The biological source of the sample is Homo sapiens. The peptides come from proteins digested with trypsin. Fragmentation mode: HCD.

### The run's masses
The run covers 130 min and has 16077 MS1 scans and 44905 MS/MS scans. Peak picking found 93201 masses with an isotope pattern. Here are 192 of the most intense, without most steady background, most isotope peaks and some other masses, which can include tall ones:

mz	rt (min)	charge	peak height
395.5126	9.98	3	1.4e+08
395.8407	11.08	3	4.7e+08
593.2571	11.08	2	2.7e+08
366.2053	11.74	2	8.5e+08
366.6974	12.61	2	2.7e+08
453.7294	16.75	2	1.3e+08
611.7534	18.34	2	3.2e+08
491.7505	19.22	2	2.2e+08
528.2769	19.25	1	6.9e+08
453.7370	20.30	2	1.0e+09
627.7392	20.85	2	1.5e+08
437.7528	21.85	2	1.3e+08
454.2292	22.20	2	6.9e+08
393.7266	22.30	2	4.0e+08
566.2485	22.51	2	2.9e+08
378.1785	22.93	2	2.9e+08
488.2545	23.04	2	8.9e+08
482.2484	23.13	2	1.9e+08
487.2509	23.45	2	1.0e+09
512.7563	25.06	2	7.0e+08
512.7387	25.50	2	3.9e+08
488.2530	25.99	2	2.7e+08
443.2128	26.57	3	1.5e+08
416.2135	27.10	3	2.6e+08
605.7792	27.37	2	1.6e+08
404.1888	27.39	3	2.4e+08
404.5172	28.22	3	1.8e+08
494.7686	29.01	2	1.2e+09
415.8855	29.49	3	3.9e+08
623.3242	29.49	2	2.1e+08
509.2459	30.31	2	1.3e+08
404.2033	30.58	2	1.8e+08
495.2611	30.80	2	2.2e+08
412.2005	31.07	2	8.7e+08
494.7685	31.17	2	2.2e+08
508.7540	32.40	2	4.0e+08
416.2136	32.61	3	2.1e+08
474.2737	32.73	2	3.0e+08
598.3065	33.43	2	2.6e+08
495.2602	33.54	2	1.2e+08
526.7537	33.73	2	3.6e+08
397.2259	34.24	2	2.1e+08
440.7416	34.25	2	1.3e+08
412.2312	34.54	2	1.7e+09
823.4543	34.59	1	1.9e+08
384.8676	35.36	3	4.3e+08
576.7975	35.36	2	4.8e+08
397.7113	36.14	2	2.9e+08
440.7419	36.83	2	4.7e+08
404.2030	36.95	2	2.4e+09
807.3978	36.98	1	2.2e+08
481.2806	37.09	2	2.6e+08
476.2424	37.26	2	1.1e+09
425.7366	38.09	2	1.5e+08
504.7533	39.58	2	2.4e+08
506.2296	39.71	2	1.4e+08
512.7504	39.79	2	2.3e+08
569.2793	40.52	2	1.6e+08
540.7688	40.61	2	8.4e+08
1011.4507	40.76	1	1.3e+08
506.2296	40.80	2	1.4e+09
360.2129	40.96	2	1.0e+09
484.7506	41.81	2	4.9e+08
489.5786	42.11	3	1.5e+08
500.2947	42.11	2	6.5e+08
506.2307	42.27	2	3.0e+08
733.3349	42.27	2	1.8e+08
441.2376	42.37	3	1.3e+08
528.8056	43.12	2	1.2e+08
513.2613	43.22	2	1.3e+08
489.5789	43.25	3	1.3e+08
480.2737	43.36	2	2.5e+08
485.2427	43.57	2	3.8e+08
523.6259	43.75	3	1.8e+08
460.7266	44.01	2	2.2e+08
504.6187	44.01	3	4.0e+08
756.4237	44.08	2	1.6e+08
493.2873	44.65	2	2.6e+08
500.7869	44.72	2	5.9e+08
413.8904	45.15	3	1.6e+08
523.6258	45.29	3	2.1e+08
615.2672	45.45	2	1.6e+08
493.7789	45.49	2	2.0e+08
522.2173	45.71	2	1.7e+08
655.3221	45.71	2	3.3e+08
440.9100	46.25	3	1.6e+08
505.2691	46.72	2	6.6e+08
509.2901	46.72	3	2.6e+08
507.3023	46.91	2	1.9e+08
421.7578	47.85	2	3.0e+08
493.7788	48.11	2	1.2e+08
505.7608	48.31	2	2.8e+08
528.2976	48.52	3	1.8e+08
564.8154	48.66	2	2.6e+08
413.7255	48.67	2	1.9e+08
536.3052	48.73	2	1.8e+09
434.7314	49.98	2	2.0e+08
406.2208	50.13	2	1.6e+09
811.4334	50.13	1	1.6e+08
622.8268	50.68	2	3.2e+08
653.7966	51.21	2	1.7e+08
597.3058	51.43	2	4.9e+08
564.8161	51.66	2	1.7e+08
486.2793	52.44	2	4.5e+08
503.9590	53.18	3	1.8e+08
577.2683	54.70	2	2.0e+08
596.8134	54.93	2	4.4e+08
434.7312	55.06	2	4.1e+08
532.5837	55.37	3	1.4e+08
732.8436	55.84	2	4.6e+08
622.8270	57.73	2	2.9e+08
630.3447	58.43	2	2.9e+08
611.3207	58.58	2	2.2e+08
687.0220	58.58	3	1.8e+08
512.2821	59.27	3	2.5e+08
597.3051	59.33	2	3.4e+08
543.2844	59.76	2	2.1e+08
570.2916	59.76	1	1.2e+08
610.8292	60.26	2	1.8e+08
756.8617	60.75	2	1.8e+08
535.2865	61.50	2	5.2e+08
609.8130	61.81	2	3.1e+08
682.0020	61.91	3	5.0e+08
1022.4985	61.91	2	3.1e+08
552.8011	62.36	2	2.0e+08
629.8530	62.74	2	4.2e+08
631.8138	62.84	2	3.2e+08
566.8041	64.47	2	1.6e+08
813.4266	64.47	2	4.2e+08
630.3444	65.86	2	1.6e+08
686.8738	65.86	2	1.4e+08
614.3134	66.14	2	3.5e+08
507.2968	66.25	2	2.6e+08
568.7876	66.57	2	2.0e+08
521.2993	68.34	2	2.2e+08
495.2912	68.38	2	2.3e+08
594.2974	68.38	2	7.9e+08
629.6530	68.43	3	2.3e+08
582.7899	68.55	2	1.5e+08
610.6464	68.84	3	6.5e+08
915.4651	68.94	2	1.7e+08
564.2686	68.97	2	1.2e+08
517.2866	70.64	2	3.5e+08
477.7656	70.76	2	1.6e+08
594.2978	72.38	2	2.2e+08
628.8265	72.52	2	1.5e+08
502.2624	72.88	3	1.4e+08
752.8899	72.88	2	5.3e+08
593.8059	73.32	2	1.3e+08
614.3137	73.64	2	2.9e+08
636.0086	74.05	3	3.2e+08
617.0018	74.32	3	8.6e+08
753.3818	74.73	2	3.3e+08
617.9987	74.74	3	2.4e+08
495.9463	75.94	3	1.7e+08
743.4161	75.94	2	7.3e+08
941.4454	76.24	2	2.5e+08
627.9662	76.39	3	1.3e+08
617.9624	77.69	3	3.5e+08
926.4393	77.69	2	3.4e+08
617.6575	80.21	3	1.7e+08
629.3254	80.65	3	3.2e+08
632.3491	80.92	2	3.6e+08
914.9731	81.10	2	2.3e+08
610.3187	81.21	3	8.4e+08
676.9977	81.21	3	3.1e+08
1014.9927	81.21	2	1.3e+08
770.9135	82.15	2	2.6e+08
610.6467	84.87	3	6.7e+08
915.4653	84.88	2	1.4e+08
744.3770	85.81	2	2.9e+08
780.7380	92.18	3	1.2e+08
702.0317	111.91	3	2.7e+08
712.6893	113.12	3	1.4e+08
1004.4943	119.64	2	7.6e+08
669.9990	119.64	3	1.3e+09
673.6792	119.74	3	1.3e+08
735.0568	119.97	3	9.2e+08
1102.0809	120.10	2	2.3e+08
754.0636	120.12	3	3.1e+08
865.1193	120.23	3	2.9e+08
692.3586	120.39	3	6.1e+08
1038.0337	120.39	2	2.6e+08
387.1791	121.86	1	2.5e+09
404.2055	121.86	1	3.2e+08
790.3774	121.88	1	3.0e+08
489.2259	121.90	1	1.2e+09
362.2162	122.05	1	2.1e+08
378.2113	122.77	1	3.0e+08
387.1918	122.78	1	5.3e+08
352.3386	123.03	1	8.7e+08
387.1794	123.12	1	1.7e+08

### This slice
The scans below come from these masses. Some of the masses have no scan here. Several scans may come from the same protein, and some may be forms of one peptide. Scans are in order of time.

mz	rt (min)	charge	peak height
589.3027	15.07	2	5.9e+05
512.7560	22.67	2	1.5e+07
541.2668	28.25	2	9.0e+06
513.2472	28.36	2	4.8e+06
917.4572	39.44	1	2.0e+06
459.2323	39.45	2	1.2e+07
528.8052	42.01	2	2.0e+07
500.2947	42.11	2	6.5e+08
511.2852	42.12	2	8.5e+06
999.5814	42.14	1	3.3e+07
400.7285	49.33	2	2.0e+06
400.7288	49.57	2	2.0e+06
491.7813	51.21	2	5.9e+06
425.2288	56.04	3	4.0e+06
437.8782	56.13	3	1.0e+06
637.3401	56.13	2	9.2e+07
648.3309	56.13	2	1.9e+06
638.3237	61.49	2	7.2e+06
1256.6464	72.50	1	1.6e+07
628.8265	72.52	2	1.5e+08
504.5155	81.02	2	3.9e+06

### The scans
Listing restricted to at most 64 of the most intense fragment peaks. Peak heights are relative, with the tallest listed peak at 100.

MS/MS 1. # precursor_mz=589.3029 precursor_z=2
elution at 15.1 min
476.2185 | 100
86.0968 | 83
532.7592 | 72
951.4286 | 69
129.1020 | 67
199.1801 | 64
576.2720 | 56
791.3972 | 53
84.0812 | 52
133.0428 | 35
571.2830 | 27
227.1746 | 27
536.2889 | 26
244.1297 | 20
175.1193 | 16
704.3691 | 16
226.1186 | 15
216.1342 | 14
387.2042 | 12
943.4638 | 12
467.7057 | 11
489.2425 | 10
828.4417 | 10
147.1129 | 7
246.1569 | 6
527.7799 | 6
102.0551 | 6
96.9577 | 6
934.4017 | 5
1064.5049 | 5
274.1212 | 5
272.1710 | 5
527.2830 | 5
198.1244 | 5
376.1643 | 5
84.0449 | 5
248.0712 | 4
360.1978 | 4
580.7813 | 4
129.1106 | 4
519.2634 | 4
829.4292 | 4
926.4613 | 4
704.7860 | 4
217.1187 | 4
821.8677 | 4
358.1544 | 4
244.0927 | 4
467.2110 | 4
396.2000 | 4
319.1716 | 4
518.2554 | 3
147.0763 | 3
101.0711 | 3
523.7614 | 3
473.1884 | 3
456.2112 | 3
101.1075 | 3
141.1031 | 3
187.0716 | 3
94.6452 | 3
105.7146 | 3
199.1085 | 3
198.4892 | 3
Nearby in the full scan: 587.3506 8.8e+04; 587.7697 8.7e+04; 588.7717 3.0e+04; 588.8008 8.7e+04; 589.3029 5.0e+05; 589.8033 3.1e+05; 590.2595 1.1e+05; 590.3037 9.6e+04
Identified fragments:
175.12: y1 +R
246.16: y2 +A
360.20: y3 +N
489.24: y4 +E
576.27: y5 +S
704.37: y6 +K
791.40: y7 +S
396.20: y7²⁺
951.43: y8 +C(+57.02)
476.22: y8²⁺
1064.50: y9 +L
532.76: y9²⁺
227.17: b2 +IL
387.20: b3 +C(+57.02)
934.40: y8-NH3
467.21: y8-H2O²⁺
467.71: y8-NH3²⁺
199.18: a2
580.78: precursor-NH3²⁺
198.12: int. SK-H2O
216.13: int. SK
244.09: int. EN
248.07: int. C(+57.02)S
274.12: int. LC(+57.02)
358.15: int. C(+57.02)SK-H2O
376.16: int. C(+57.02)SK
84.04: imm. E-H2O
84.08: imm. K-NH3
86.10: imm. L/I
101.11: imm. K
102.06: imm. E
133.04: imm. C(cam)
Assignment: ILC(+57.02)SKSENAR
Assignment confidence: 0.99
From: Keratin, type I cuticular Ha3-II (KRT33B, Q14525) (or a close relative)

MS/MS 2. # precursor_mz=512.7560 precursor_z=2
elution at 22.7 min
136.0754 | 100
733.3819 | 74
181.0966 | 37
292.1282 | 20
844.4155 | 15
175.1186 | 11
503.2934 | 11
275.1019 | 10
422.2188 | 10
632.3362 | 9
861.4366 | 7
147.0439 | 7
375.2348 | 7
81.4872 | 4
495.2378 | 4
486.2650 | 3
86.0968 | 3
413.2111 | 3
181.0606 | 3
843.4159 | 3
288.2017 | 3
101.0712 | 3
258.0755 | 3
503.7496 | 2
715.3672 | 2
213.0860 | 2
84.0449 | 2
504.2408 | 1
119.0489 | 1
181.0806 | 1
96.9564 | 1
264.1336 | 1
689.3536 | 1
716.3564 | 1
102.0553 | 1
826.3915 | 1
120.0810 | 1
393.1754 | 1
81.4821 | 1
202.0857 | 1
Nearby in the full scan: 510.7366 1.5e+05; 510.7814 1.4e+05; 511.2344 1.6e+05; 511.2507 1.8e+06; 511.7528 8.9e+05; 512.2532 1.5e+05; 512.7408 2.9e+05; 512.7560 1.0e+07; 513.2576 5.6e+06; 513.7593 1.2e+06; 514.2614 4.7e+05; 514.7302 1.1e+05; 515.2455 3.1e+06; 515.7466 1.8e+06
Identified fragments:
175.12: y1 +R
288.20: y2 +L
375.23: y3 +S
503.29: y4 +Q
632.34: y5 +E
733.38: y6 +T
861.44: y7 +Q
292.13: b2 +YQ
393.18: b3 +T
486.27: y4-NH3
715.37: y6-H2O
716.36: y6-NH3
844.42: y7-NH3
422.22: y7-H2O²⁺
275.10: b2-NH3
264.13: a2
503.75: precursor-H2O²⁺
504.24: precursor-NH3²⁺
84.04: imm. E-H2O
86.10: imm. L/I
101.07: imm. Q
102.06: imm. E
136.08: imm. Y
Assignment: YQTEQSLR
Assignment confidence: 0.99
From: Keratin, type I cuticular Ha3-II (KRT33B, Q14525) (or a close relative)

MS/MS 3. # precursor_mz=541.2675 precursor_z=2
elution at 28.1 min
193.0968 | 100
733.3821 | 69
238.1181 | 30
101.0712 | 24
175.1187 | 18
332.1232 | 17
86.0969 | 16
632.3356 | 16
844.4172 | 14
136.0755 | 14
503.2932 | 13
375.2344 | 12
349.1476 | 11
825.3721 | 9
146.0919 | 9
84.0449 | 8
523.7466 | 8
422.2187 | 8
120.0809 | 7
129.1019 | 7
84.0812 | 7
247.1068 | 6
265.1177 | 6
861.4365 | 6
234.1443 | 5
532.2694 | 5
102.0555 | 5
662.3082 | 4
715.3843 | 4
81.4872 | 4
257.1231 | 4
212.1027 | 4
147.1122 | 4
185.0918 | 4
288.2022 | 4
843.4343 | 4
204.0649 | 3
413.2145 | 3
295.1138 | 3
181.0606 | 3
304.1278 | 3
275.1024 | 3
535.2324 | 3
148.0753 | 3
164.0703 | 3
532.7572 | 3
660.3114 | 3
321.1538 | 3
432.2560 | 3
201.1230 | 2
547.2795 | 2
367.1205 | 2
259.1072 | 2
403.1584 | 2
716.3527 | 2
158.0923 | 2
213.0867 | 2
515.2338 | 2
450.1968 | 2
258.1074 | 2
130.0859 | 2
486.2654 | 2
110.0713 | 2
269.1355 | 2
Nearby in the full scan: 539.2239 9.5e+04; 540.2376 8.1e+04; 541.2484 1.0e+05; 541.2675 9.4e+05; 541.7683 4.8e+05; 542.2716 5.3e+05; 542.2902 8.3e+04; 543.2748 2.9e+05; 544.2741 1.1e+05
Against scan 2, the neutral mass is about 57.02 Da heavier. Shared peaks include that scan's y1, y2, y3, y4, y5, y6 and y7. Shifted by that mass: scan 2's b2 to 349.15, b3 to 450.20.
Identified fragments:
175.12: y1 +R
288.20: y2 +L
375.23: y3 +S
503.29: y4 +Q
632.34: y5 +E
733.38: y6 +T
861.44: y7 +Q
349.15: b2 +(+57.02)-YQ
450.20: b3 +T
158.09: y1-NH3
486.27: y4-NH3
716.35: y6-NH3
843.43: y7-H2O
844.42: y7-NH3
422.22: y7-H2O²⁺
332.12: b2-NH3
193.10: a1
321.15: a2
532.76: precursor-NH3²⁺
201.12: int. SL
258.11: int. EQ
84.04: imm. E-H2O
86.10: imm. L/I
101.07: imm. Q
102.06: imm. E
136.08: imm. Y
Assignment: (+57.02)-YQTEQSLR
Assignment confidence: 0.70
From: Keratin, type I cuticular Ha3-II (KRT33B, Q14525) (or a close relative), if the peptide is right

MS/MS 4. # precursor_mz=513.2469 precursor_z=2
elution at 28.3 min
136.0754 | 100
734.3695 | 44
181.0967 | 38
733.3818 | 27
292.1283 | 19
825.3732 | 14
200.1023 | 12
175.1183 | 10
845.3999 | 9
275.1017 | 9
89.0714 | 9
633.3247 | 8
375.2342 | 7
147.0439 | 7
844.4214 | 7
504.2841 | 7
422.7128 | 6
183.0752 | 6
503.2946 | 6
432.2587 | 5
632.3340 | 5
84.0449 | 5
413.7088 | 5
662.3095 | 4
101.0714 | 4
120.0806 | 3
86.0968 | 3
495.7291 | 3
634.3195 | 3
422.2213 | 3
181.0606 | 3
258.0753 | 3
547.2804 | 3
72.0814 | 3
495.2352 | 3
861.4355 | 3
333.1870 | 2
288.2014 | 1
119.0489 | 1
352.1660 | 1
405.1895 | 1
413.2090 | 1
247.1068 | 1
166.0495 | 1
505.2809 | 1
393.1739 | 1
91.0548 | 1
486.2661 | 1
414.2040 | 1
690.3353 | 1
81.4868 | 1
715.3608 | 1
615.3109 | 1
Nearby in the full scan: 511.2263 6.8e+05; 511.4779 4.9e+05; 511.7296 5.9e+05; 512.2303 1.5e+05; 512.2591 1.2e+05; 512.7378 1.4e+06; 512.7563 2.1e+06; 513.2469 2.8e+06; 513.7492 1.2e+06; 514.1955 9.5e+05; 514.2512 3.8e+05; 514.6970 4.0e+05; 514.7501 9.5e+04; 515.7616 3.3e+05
Compared with scan 2, this peptide measures about 0.98 Da heavier. Shared peaks include that scan's b2, b3, y1, y2 and y3. Moved by the same mass: that scan's y4 to 504.28, y5 to 633.32, y6 to 734.37.
Identified fragments:
175.12: y1 +R
288.20: y2 +L
375.23: y3 +S
504.28: y4 +Q(+0.98)
633.32: y5 +E
734.37: y6 +T
292.13: b2 +YQ
393.17: b3 +T
486.27: y4-H2O
615.31: y5-H2O
844.42: y7-H2O
845.40: y7-NH3
422.71: y7-H2O²⁺
275.10: b2-NH3
84.04: imm. E-H2O
86.10: imm. L/I
101.07: imm. Q
136.08: imm. Y
Assignment: YQTEQ(+0.98)SLR
Assignment confidence: 0.90
From: Keratin, type I cuticular Ha3-II (KRT33B, Q14525) (or a close relative)

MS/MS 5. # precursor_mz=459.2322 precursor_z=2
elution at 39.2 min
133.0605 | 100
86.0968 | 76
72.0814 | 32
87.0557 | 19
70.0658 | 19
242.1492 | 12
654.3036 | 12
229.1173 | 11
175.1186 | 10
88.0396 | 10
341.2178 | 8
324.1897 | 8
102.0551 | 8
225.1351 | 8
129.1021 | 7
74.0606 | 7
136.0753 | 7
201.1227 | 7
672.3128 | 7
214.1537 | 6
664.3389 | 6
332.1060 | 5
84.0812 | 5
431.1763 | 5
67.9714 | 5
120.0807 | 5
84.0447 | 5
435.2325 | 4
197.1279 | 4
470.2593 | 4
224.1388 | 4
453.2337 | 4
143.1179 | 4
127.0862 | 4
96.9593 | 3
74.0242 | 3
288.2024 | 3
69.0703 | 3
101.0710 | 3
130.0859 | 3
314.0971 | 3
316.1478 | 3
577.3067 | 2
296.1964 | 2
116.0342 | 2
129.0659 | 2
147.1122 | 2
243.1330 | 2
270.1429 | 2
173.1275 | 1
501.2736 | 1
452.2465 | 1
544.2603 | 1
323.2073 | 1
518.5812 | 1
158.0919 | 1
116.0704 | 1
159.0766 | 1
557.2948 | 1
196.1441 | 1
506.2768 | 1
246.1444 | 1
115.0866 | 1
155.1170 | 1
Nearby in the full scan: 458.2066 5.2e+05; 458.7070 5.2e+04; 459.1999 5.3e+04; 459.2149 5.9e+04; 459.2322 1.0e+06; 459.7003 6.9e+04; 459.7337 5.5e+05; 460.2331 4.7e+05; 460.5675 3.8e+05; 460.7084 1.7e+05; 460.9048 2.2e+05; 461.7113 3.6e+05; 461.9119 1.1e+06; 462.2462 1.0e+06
Identified fragments:
133.06: y1 +N
246.14: y2 +I
242.15: b2 +QL
341.22: b3 +V
470.26: b4 +E
557.29: b5 +S
672.31: b6 +D
116.03: y1-NH3
229.12: y2-NH3
431.18: y4-NH3
224.14: b2-H2O
323.21: b3-H2O
324.19: b3-NH3
452.25: b4-H2O
453.23: b4-NH3
654.30: b6-H2O
101.07: a1
214.15: a2
314.10: int. ESD-H2O
316.15: int. VES
332.11: int. ESD
72.08: imm. V
84.04: imm. E-H2O
86.10: imm. L/I
87.06: imm. N
88.04: imm. D
102.06: imm. E
Assignment: QLVESDIN
Assignment confidence: 0.99
From: Keratin, type I cuticular Ha3-II (KRT33B, Q14525) (or a close relative)

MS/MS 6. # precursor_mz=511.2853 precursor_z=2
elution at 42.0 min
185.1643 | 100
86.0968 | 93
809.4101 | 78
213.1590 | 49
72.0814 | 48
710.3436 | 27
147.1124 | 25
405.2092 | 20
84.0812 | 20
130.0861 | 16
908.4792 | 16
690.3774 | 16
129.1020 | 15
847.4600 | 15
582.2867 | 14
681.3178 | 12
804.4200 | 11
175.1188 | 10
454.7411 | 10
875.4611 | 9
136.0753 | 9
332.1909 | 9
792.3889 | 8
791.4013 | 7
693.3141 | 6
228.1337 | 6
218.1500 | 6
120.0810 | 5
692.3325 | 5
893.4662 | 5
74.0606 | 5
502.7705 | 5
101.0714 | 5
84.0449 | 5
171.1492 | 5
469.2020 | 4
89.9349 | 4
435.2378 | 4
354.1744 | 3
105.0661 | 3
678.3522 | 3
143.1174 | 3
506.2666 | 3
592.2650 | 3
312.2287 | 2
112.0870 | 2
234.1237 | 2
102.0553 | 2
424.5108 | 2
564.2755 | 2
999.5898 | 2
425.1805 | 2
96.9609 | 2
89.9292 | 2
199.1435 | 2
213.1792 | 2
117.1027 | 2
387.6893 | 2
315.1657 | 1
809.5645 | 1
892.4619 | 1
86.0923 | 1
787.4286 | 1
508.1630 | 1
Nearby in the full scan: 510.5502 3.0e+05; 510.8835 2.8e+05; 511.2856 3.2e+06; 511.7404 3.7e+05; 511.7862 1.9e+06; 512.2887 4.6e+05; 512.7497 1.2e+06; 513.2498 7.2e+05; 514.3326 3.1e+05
Identified fragments:
147.11: y1 +K
218.15: y2 +A
332.19: y3 +N
469.20: y4 +D(+21.98)
582.29: y5 +I
710.34: y6 +Q
809.41: y7 +V
405.21: y7²⁺
908.48: y8 +V
454.74: y8²⁺
213.16: b2 +LV
312.23: b3 +V
690.38: b6 +QID(+21.98)
804.42: b7 +N
875.46: b8 +A
129.10: y1-H2O
130.09: y1-NH3
315.17: y3-NH3
564.28: y5-H2O
692.33: y6-H2O
693.31: y6-NH3
791.40: y7-H2O
792.39: y7-NH3
185.16: a2
847.46: a8
502.77: precursor-NH3²⁺
171.15: int. VV-CO
199.14: int. VV
228.13: int. VQ
72.08: imm. V
84.04: imm. Q-NH3
84.08: imm. K-NH3
86.10: imm. L/I
101.07: imm. Q
Assignment: LVVQIDNAK with a sodium ion in place of a proton (+21.982 Da) (unlocalised)
Assignment confidence: 0.90
From: Keratin, type I cuticular Ha3-II (KRT33B, Q14525) (or a close relative)

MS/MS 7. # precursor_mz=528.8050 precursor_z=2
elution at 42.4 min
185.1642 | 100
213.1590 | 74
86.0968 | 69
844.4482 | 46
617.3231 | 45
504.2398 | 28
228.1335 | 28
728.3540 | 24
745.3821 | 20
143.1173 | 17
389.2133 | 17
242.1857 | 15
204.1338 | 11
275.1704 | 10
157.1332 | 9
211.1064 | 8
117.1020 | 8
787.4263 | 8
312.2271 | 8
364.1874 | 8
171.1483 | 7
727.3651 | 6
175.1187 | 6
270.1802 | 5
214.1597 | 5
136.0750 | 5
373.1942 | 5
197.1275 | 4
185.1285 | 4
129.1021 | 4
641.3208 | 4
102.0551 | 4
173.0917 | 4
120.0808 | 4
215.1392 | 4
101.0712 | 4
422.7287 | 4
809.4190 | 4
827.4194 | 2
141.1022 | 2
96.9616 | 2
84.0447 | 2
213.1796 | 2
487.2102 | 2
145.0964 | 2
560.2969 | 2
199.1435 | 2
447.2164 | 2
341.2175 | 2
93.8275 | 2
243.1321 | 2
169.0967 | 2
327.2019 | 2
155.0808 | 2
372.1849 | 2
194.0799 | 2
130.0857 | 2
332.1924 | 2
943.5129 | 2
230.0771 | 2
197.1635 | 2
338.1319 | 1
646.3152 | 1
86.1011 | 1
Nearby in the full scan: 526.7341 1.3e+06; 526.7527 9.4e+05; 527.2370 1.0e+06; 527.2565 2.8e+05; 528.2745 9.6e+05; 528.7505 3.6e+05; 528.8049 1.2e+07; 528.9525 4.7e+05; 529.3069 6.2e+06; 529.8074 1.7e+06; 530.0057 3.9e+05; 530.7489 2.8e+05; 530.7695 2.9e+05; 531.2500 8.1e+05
Identified fragments: none
Assignment: none found

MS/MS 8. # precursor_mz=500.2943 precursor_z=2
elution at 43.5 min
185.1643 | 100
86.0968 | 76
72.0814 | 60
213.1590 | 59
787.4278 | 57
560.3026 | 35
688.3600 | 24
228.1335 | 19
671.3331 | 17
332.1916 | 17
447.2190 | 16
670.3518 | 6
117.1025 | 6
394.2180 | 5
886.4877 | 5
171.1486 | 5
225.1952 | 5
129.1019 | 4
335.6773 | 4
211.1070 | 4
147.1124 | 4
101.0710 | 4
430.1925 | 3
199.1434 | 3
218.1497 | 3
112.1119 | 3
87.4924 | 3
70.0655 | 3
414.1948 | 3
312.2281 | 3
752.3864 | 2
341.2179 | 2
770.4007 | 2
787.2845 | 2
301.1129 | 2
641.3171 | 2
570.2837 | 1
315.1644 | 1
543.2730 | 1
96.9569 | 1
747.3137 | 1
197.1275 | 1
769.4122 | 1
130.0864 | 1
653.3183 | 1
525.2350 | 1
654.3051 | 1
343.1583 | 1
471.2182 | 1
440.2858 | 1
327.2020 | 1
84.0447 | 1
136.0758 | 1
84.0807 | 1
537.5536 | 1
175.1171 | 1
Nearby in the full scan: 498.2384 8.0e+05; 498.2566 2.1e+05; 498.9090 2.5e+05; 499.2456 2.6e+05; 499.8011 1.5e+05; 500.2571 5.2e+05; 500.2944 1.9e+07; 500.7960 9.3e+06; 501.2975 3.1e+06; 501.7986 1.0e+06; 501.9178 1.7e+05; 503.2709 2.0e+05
Against scan 6, this peptide measures about 21.98 Da lighter. Recurring here: scan 6's b2, b3, y1, y2 and y3. Shifted by that mass, divided by the ion's charge: scan 6's y4 to 447.22, y5 to 560.30, y6 to 688.36, y7 to 787.43, y7²⁺ to 394.22.
Identified fragments:
147.11: y1 +K
218.15: y2 +A
332.19: y3 +N
447.22: y4 +D
560.30: y5 +I
688.36: y6 +Q
787.43: y7 +V
394.22: y7²⁺
213.16: b2 +LV
312.23: b3 +V
440.29: b4 +Q
129.10: y1-H2O
130.09: y1-NH3
315.16: y3-NH3
430.19: y4-NH3
543.27: y5-NH3
670.35: y6-H2O
671.33: y6-NH3
335.68: y6-H2O²⁺
769.41: y7-H2O
770.40: y7-NH3
185.16: a2
171.15: int. VV-CO
199.14: int. VV
228.13: int. VQ
301.11: int. DNA
327.20: int. VVQ
341.22: int. VQI
343.16: int. IDN
414.19: int. IDNA
471.22: int. QIDN
72.08: imm. V
84.04: imm. Q-NH3
84.08: imm. K-NH3
86.10: imm. L/I
101.07: imm. Q
Assignment: LVVQIDNAK
Assignment confidence: 0.99
From: Keratin, type I cuticular Ha3-II (KRT33B, Q14525) (or a close relative)

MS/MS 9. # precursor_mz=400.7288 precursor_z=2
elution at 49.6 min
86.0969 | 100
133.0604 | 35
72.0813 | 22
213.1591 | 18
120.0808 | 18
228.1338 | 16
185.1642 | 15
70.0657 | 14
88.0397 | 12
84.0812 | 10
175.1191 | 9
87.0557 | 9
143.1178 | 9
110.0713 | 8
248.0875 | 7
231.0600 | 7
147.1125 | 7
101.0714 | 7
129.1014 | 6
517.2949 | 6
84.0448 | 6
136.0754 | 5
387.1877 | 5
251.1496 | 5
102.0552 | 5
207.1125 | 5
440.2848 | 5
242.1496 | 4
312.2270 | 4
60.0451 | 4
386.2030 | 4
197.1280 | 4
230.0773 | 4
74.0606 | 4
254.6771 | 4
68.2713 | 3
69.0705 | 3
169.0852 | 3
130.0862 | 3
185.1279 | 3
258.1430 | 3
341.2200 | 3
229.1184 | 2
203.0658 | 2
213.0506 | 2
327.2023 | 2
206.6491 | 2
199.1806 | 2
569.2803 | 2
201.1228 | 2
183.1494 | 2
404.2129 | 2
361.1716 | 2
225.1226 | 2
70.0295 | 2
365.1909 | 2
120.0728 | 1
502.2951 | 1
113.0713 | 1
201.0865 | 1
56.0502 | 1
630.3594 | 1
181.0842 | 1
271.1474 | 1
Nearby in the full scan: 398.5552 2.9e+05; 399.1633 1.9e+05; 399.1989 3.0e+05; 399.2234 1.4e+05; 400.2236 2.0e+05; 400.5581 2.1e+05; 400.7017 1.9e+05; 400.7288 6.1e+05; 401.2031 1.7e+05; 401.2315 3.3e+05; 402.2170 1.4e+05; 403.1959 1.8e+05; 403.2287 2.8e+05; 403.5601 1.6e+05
Against scan 8, the neutral mass is about 199.13 Da lighter. Recurring here: scan 8's b2, b3 and b4. Shifted by that mass: scan 8's y3 to 133.06 (y1 here), y4 to 248.09 (y2 here), y5 to 361.17 (y3 here).
Identified fragments:
133.06: y1 +N
248.09: y2 +D
361.17: y3 +I
213.16: b2 +LV
312.23: b3 +V
440.28: b4 +Q
230.08: y2-H2O
231.06: y2-NH3
185.16: a2
201.12: int. ID-CO
228.13: int. VQ
229.12: int. ID
242.15: int. QI
327.20: int. VVQ
341.22: int. VQI
72.08: imm. V
84.04: imm. Q-NH3
86.10: imm. L/I
87.06: imm. N
88.04: imm. D
101.07: imm. Q
Assignment: LVVQIDN
Assignment confidence: 0.90
From: Keratin, type I cuticular Ha3-II (KRT33B, Q14525) (or a close relative)

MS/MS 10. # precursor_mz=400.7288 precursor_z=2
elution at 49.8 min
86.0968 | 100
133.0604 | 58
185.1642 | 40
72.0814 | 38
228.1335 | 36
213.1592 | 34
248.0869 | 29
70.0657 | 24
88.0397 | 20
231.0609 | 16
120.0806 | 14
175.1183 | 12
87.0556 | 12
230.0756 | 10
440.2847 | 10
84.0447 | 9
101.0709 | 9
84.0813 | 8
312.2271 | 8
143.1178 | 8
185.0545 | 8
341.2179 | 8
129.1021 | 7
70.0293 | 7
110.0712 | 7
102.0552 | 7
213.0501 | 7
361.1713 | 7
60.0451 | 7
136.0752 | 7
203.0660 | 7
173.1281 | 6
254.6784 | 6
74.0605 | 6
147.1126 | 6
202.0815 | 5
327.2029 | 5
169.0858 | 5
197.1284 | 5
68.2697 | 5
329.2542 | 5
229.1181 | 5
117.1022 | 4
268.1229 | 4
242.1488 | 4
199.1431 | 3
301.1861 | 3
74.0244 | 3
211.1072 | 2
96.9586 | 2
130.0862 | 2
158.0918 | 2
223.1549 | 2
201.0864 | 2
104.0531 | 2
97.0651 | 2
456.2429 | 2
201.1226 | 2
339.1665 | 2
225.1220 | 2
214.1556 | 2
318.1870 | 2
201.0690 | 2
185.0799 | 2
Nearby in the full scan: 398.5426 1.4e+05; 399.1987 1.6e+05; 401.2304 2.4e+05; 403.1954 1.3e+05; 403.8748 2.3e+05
The same precursor as scan 9 and at about the same time. The peaks in common include scan 9's b2, b3, b4, y1, y2 and y3.
Identified fragments:
133.06: y1 +N
248.09: y2 +D
361.17: y3 +I
213.16: b2 +LV
312.23: b3 +V
440.28: b4 +Q
230.08: y2-H2O
231.06: y2-NH3
185.16: a2
199.14: int. VV
201.12: int. ID-CO
214.16: int. QI-CO
228.13: int. VQ
229.12: int. ID
242.15: int. QI
327.20: int. VVQ
341.22: int. VQI
456.24: int. VQID
72.08: imm. V
84.04: imm. Q-NH3
86.10: imm. L/I
87.06: imm. N
88.04: imm. D
101.07: imm. Q
Assignment: LVVQIDN
Assignment confidence: 0.90
From: Keratin, type I cuticular Ha3-II (KRT33B, Q14525) (or a close relative)

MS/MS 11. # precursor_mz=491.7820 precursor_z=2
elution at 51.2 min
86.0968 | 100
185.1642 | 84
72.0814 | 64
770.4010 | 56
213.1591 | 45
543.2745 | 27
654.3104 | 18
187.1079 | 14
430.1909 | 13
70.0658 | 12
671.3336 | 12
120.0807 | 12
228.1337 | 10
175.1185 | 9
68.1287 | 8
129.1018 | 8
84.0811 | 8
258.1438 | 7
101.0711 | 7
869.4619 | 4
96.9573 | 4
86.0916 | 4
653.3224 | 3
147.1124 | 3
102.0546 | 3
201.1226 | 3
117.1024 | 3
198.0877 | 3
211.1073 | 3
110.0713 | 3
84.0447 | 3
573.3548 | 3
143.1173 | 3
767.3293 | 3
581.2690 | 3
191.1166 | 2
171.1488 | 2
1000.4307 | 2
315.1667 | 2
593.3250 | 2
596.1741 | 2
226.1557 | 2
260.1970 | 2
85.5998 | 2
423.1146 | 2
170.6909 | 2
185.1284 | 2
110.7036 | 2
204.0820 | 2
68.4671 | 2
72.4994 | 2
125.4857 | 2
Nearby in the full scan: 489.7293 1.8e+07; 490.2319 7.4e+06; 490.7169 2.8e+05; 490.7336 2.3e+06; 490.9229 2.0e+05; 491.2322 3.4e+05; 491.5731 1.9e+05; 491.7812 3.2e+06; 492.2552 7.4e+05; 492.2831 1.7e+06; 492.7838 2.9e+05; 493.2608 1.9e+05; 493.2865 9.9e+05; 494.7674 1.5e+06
Compared with scan 8, the neutral mass is about 17.02 Da lighter. Recurring here: that scan's b2 and y1. Moved by the same mass: that scan's y3 to 315.17, y4 to 430.19, y5 to 543.27, y6 to 671.33, y7 to 770.40.
Identified fragments:
147.11: y1 +K
315.17: y3 +N(-17.03)A
430.19: y4 +D
543.27: y5 +I
671.33: y6 +Q
770.40: y7 +V
869.46: y8 +V
213.16: b2 +LV
129.10: y1-H2O
201.12: y2-NH3
653.32: y6-H2O
654.31: y6-NH3
185.16: a2
228.13: int. VQ
72.08: imm. V
84.04: imm. Q-NH3
84.08: imm. K-NH3
86.10: imm. L/I
101.07: imm. Q
Assignment: LVVQIDN(-17.03)AK
Assignment confidence: 0.65
From: Keratin, type I cuticular Ha3-II (KRT33B, Q14525) (or a close relative), if the peptide is right

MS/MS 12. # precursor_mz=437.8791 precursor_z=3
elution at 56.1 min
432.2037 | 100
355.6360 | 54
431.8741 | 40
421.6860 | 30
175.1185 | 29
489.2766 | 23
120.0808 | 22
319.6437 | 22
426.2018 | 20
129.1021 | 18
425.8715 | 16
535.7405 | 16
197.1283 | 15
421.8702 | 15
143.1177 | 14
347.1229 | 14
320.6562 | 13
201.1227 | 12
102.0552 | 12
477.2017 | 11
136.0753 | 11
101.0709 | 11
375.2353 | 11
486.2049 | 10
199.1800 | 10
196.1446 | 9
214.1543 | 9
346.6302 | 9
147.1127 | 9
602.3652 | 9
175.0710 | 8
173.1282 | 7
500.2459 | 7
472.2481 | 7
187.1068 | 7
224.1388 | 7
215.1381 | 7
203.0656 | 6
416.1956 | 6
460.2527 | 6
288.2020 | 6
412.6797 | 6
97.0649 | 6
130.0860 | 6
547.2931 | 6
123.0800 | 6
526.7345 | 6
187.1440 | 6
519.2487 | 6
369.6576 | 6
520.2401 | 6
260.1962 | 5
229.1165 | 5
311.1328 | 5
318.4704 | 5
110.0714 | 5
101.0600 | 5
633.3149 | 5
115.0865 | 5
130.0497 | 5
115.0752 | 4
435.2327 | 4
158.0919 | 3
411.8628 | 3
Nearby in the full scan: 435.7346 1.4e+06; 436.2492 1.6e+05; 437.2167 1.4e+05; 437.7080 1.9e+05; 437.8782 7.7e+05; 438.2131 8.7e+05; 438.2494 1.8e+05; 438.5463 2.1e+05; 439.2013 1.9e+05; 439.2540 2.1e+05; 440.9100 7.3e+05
Identified fragments:
175.12: y1 +R
288.20: y2 +L
375.24: y3 +S
489.28: y4 +N
602.37: y5 +I
421.69: y7²⁺ +SD(+37.95)
486.20: y8²⁺ +E
535.74: y9²⁺ +V
158.09: y1-NH3
472.25: y4-NH3
369.66: y6-NH3²⁺
412.68: y7-H2O²⁺
477.20: y8-H2O²⁺
526.73: y9-H2O²⁺
224.14: b2-H2O
101.07: a1
214.15: a2
431.87: precursor-H2O³⁺
432.20: precursor-NH3³⁺
173.13: int. SL-CO
201.12: int. SL
229.12: int. VE
102.06: imm. E
Assignment: QLVESDINSLR and a calcium ion in place of two protons (+37.947 Da), position not fixed by the fragments
Assignment confidence: 0.90
From: Keratin, type I cuticular Ha3-II (KRT33B, Q14525) (or a close relative)

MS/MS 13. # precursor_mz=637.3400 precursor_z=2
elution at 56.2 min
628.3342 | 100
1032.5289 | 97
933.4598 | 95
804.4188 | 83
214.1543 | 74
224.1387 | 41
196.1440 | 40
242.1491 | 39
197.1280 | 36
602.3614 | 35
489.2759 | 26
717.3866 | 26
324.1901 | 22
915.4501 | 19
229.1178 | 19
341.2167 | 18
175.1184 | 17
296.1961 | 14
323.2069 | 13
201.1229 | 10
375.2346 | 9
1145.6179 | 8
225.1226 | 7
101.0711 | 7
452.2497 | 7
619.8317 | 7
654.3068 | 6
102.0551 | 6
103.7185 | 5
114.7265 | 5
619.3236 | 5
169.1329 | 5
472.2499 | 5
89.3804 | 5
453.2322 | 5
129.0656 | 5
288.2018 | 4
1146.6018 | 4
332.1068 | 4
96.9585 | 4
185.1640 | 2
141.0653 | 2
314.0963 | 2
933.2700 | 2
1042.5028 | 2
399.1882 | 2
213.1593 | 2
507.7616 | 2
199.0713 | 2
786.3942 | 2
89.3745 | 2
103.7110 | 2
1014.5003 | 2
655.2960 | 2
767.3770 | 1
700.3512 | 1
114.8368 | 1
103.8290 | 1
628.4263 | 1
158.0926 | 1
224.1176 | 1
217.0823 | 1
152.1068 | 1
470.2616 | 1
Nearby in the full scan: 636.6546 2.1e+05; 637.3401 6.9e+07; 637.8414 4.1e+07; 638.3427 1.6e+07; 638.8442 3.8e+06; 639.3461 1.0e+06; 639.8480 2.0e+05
Compared with scan 12, the neutral mass is about 37.95 Da lighter. Shared peaks include that scan's y1, y2, y3, y4 and y5.
Identified fragments:
175.12: y1 +R
288.20: y2 +L
375.23: y3 +S
489.28: y4 +N
602.36: y5 +I
717.39: y6 +D
804.42: y7 +S
933.46: y8 +E
1032.53: y9 +V
1145.62: y10 +L
242.15: b2 +QL
341.22: b3 +V
470.26: b4 +E
158.09: y1-NH3
472.25: y4-NH3
915.45: y8-H2O
507.76: y9-H2O²⁺
224.14: b2-H2O
225.12: b2-NH3
323.21: b3-H2O
324.19: b3-NH3
452.25: b4-H2O
453.23: b4-NH3
654.31: b6-H2O
655.30: b6-NH3
101.07: a1
214.15: a2
628.33: precursor-H2O²⁺
185.16: int. LV-CO
199.07: int. ES-H2O
201.12: int. SL
213.16: int. LV
217.08: int. ES
229.12: int. VE
314.10: int. ESD-H2O
332.11: int. ESD
102.06: imm. E
Assignment: QLVESDINSLR
Assignment confidence: 0.99
From: Keratin, type I cuticular Ha3-II (KRT33B, Q14525) (or a close relative)

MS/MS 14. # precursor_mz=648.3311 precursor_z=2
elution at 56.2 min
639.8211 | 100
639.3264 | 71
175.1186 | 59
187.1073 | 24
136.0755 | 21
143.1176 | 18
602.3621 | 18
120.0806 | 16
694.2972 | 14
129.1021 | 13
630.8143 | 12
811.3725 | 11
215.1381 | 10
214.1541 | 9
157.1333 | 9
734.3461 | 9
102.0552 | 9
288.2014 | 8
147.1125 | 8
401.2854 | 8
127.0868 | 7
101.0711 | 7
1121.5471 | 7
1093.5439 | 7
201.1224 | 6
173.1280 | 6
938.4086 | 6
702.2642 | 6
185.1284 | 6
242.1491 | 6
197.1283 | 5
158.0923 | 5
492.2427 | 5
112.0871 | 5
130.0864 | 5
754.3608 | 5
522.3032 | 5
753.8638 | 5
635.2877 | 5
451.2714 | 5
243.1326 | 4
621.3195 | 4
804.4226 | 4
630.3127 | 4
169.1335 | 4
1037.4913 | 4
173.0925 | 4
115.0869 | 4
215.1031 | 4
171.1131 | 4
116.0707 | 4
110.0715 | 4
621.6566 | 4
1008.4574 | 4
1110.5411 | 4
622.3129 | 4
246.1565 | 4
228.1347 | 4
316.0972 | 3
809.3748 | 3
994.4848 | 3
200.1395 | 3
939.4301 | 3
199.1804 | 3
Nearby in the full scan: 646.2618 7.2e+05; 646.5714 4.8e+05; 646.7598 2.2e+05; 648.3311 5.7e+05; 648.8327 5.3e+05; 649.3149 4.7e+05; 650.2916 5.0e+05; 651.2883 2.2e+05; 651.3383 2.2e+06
Against scan 13, the neutral mass is about 21.98 Da heavier. Shared peaks include scan 13's b2, y1, y2, y5 and y7. Shifted by that mass: that scan's b4 to 492.24.
Identified fragments:
175.12: y1 +R
288.20: y2 +L
602.36: y5 +INS
804.42: y7 +SD
242.15: b2 +QL
492.24: b4 +VE(+21.98)
694.30: b6 +SD
1008.46: b9 +INS
1121.55: b10 +L
158.09: y1-NH3
938.41: y8-NH3
1037.49: y9-NH3
101.07: a1
214.15: a2
1093.54: a10
639.33: precursor-H2O²⁺
639.82: precursor-NH3²⁺
173.13: int. SL-CO
200.14: int. IN-CO
201.12: int. SL
228.13: int. IN
112.09: imm. R-NH3
Assignment: QLVESDINSLR, carrying a sodium ion in place of a proton (+21.982 Da) at an undetermined site
Assignment confidence: 0.90
From: Keratin, type I cuticular Ha3-II (KRT33B, Q14525) (or a close relative)

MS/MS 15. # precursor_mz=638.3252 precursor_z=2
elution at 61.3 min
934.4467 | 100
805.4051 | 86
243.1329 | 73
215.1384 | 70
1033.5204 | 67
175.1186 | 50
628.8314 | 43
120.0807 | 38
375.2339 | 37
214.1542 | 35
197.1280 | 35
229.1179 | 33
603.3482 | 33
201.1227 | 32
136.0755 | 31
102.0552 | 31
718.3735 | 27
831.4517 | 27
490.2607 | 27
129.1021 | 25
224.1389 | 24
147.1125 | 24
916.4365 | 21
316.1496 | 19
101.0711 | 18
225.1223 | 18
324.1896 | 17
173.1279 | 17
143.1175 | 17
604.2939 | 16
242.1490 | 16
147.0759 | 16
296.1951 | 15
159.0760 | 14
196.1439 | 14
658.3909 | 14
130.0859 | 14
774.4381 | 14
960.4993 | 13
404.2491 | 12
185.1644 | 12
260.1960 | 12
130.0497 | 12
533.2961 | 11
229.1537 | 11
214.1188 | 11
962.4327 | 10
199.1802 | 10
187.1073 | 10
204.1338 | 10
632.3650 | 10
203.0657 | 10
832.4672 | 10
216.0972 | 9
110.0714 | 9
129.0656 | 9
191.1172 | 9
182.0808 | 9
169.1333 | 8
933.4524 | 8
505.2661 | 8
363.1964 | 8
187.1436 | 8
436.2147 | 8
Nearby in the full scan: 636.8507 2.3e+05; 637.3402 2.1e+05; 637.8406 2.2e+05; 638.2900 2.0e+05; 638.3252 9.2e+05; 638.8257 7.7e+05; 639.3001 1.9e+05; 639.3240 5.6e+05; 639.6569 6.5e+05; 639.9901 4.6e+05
Identified fragments:
175.12: y1 +R
375.23: y3 +SL
490.26: y4 +N(+0.98)
603.35: y5 +I
718.37: y6 +D
805.41: y7 +S
934.45: y8 +E
1033.52: y9 +V
243.13: b2 +Q(+0.98)L
916.44: y8-H2O
225.12: b2-H2O
324.19: b3-H2O
102.06: a1
215.14: a2
173.13: int. SL-CO
201.12: int. SL
203.07: int. SD
229.12: int. VE
316.15: int. VES
Assignment: Q(+0.98)LVESDIN(+0.98)SLR
Assignment confidence: 0.95
From: Keratin, type I cuticular Ha3-II (KRT33B, Q14525) (or a close relative)

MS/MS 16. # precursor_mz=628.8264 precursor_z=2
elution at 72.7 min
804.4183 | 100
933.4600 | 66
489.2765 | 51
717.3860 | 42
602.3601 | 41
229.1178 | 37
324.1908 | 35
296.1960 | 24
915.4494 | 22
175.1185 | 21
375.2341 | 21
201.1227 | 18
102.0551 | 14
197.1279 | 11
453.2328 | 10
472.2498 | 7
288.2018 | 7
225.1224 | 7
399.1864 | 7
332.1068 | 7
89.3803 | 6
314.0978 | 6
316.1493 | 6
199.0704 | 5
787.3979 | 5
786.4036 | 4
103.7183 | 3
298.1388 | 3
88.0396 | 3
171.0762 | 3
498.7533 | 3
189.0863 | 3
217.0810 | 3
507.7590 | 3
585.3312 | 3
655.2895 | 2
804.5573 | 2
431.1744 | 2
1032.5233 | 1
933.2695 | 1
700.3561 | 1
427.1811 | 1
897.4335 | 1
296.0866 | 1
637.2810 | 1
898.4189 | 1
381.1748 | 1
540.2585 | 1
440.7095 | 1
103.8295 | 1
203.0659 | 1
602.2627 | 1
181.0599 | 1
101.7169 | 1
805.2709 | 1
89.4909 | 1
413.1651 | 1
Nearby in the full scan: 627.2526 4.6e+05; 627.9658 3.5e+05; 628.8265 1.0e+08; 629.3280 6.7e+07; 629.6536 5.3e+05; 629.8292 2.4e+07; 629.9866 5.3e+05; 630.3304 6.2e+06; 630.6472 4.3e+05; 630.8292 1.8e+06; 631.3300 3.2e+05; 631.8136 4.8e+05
Relative to scan 13, the neutral mass is about 17.03 Da lighter. Recurring here: scan 13's y2, y3, y4, y5, y6, y7, y8 and y9. Moved by the same mass: that scan's b2 to 225.12, b3 to 324.19, b4 to 453.23.
Identified fragments:
175.12: y1 +R
288.20: y2 +L
375.23: y3 +S
489.28: y4 +N
602.36: y5 +I
717.39: y6 +D
804.42: y7 +S
933.46: y8 +E
1032.52: y9 +V
225.12: b2 +(-17.03)-QL
324.19: b3 +V
453.23: b4 +E
655.29: b6 +SD
472.25: y4-NH3
585.33: y5-NH3
700.36: y6-NH3
786.40: y7-H2O
787.40: y7-NH3
915.45: y8-H2O
507.76: y9-H2O²⁺
637.28: b6-H2O
197.13: a2
296.20: a3
189.09: int. ES-CO
199.07: int. ES-H2O
201.12: int. SL
203.07: int. SD
217.08: int. ES
229.12: int. VE
298.14: int. VES-H2O
314.10: int. ESD-H2O
316.15: int. VES
332.11: int. ESD
431.17: int. VESD
88.04: imm. D
102.06: imm. E
Assignment: (-17.03)-QLVESDINSLR
Assignment confidence: 0.99
From: Keratin, type I cuticular Ha3-II (KRT33B, Q14525) (or a close relative)

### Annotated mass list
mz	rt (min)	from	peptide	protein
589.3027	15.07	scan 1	ILC(+57.02)SKSENAR	KRT33B (or a close relative)
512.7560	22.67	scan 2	YQTEQSLR	KRT33B (or a close relative)
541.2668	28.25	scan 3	(+57.02)-YQTEQSLR (uncertain)	KRT33B (or a close relative), if the peptide is right
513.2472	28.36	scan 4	YQTEQ(+0.98)SLR	KRT33B (or a close relative)
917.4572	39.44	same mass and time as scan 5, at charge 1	QLVESDIN	KRT33B (or a close relative)
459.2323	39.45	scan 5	QLVESDIN	KRT33B (or a close relative)
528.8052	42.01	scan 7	unknown	-
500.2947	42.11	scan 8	LVVQIDNAK	KRT33B (or a close relative)
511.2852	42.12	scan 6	LVVQIDNAK, carrying a sodium ion in place of a proton (+21.982 Da) at an undetermined site	KRT33B (or a close relative)
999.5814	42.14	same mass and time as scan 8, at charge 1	LVVQIDNAK	KRT33B (or a close relative)
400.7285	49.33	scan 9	LVVQIDN	KRT33B (or a close relative)
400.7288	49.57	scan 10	LVVQIDN	KRT33B (or a close relative)
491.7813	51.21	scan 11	LVVQIDN(-17.03)AK (uncertain)	KRT33B (or a close relative), if the peptide is right
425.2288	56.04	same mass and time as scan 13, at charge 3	QLVESDINSLR	KRT33B (or a close relative)
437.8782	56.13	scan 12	QLVESDINSLR plus a calcium ion in place of two protons (+37.947 Da), site not determined	KRT33B (or a close relative)
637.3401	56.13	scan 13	QLVESDINSLR	KRT33B (or a close relative)
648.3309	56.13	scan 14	QLVESDINSLR with a sodium ion in place of a proton (+21.982 Da); the site is not settled	KRT33B (or a close relative)
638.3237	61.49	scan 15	Q(+0.98)LVESDIN(+0.98)SLR	KRT33B (or a close relative)
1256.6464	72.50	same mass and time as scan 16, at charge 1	(-17.03)-QLVESDINSLR	KRT33B (or a close relative)
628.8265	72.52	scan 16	(-17.03)-QLVESDINSLR	KRT33B (or a close relative)
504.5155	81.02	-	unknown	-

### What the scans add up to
- Scans 1, 2, 4, 5, 6, 8, 9, 10, 12, 13, 14, 15 and 16: 6 peptides of Keratin, type I cuticular Ha3-II (KRT33B, Q14525). These scans cover residues 117-135 and 145-163 of its 404 residues. 5 of the peptides could also come from a close relative. Scans 3 and 11 may belong here too.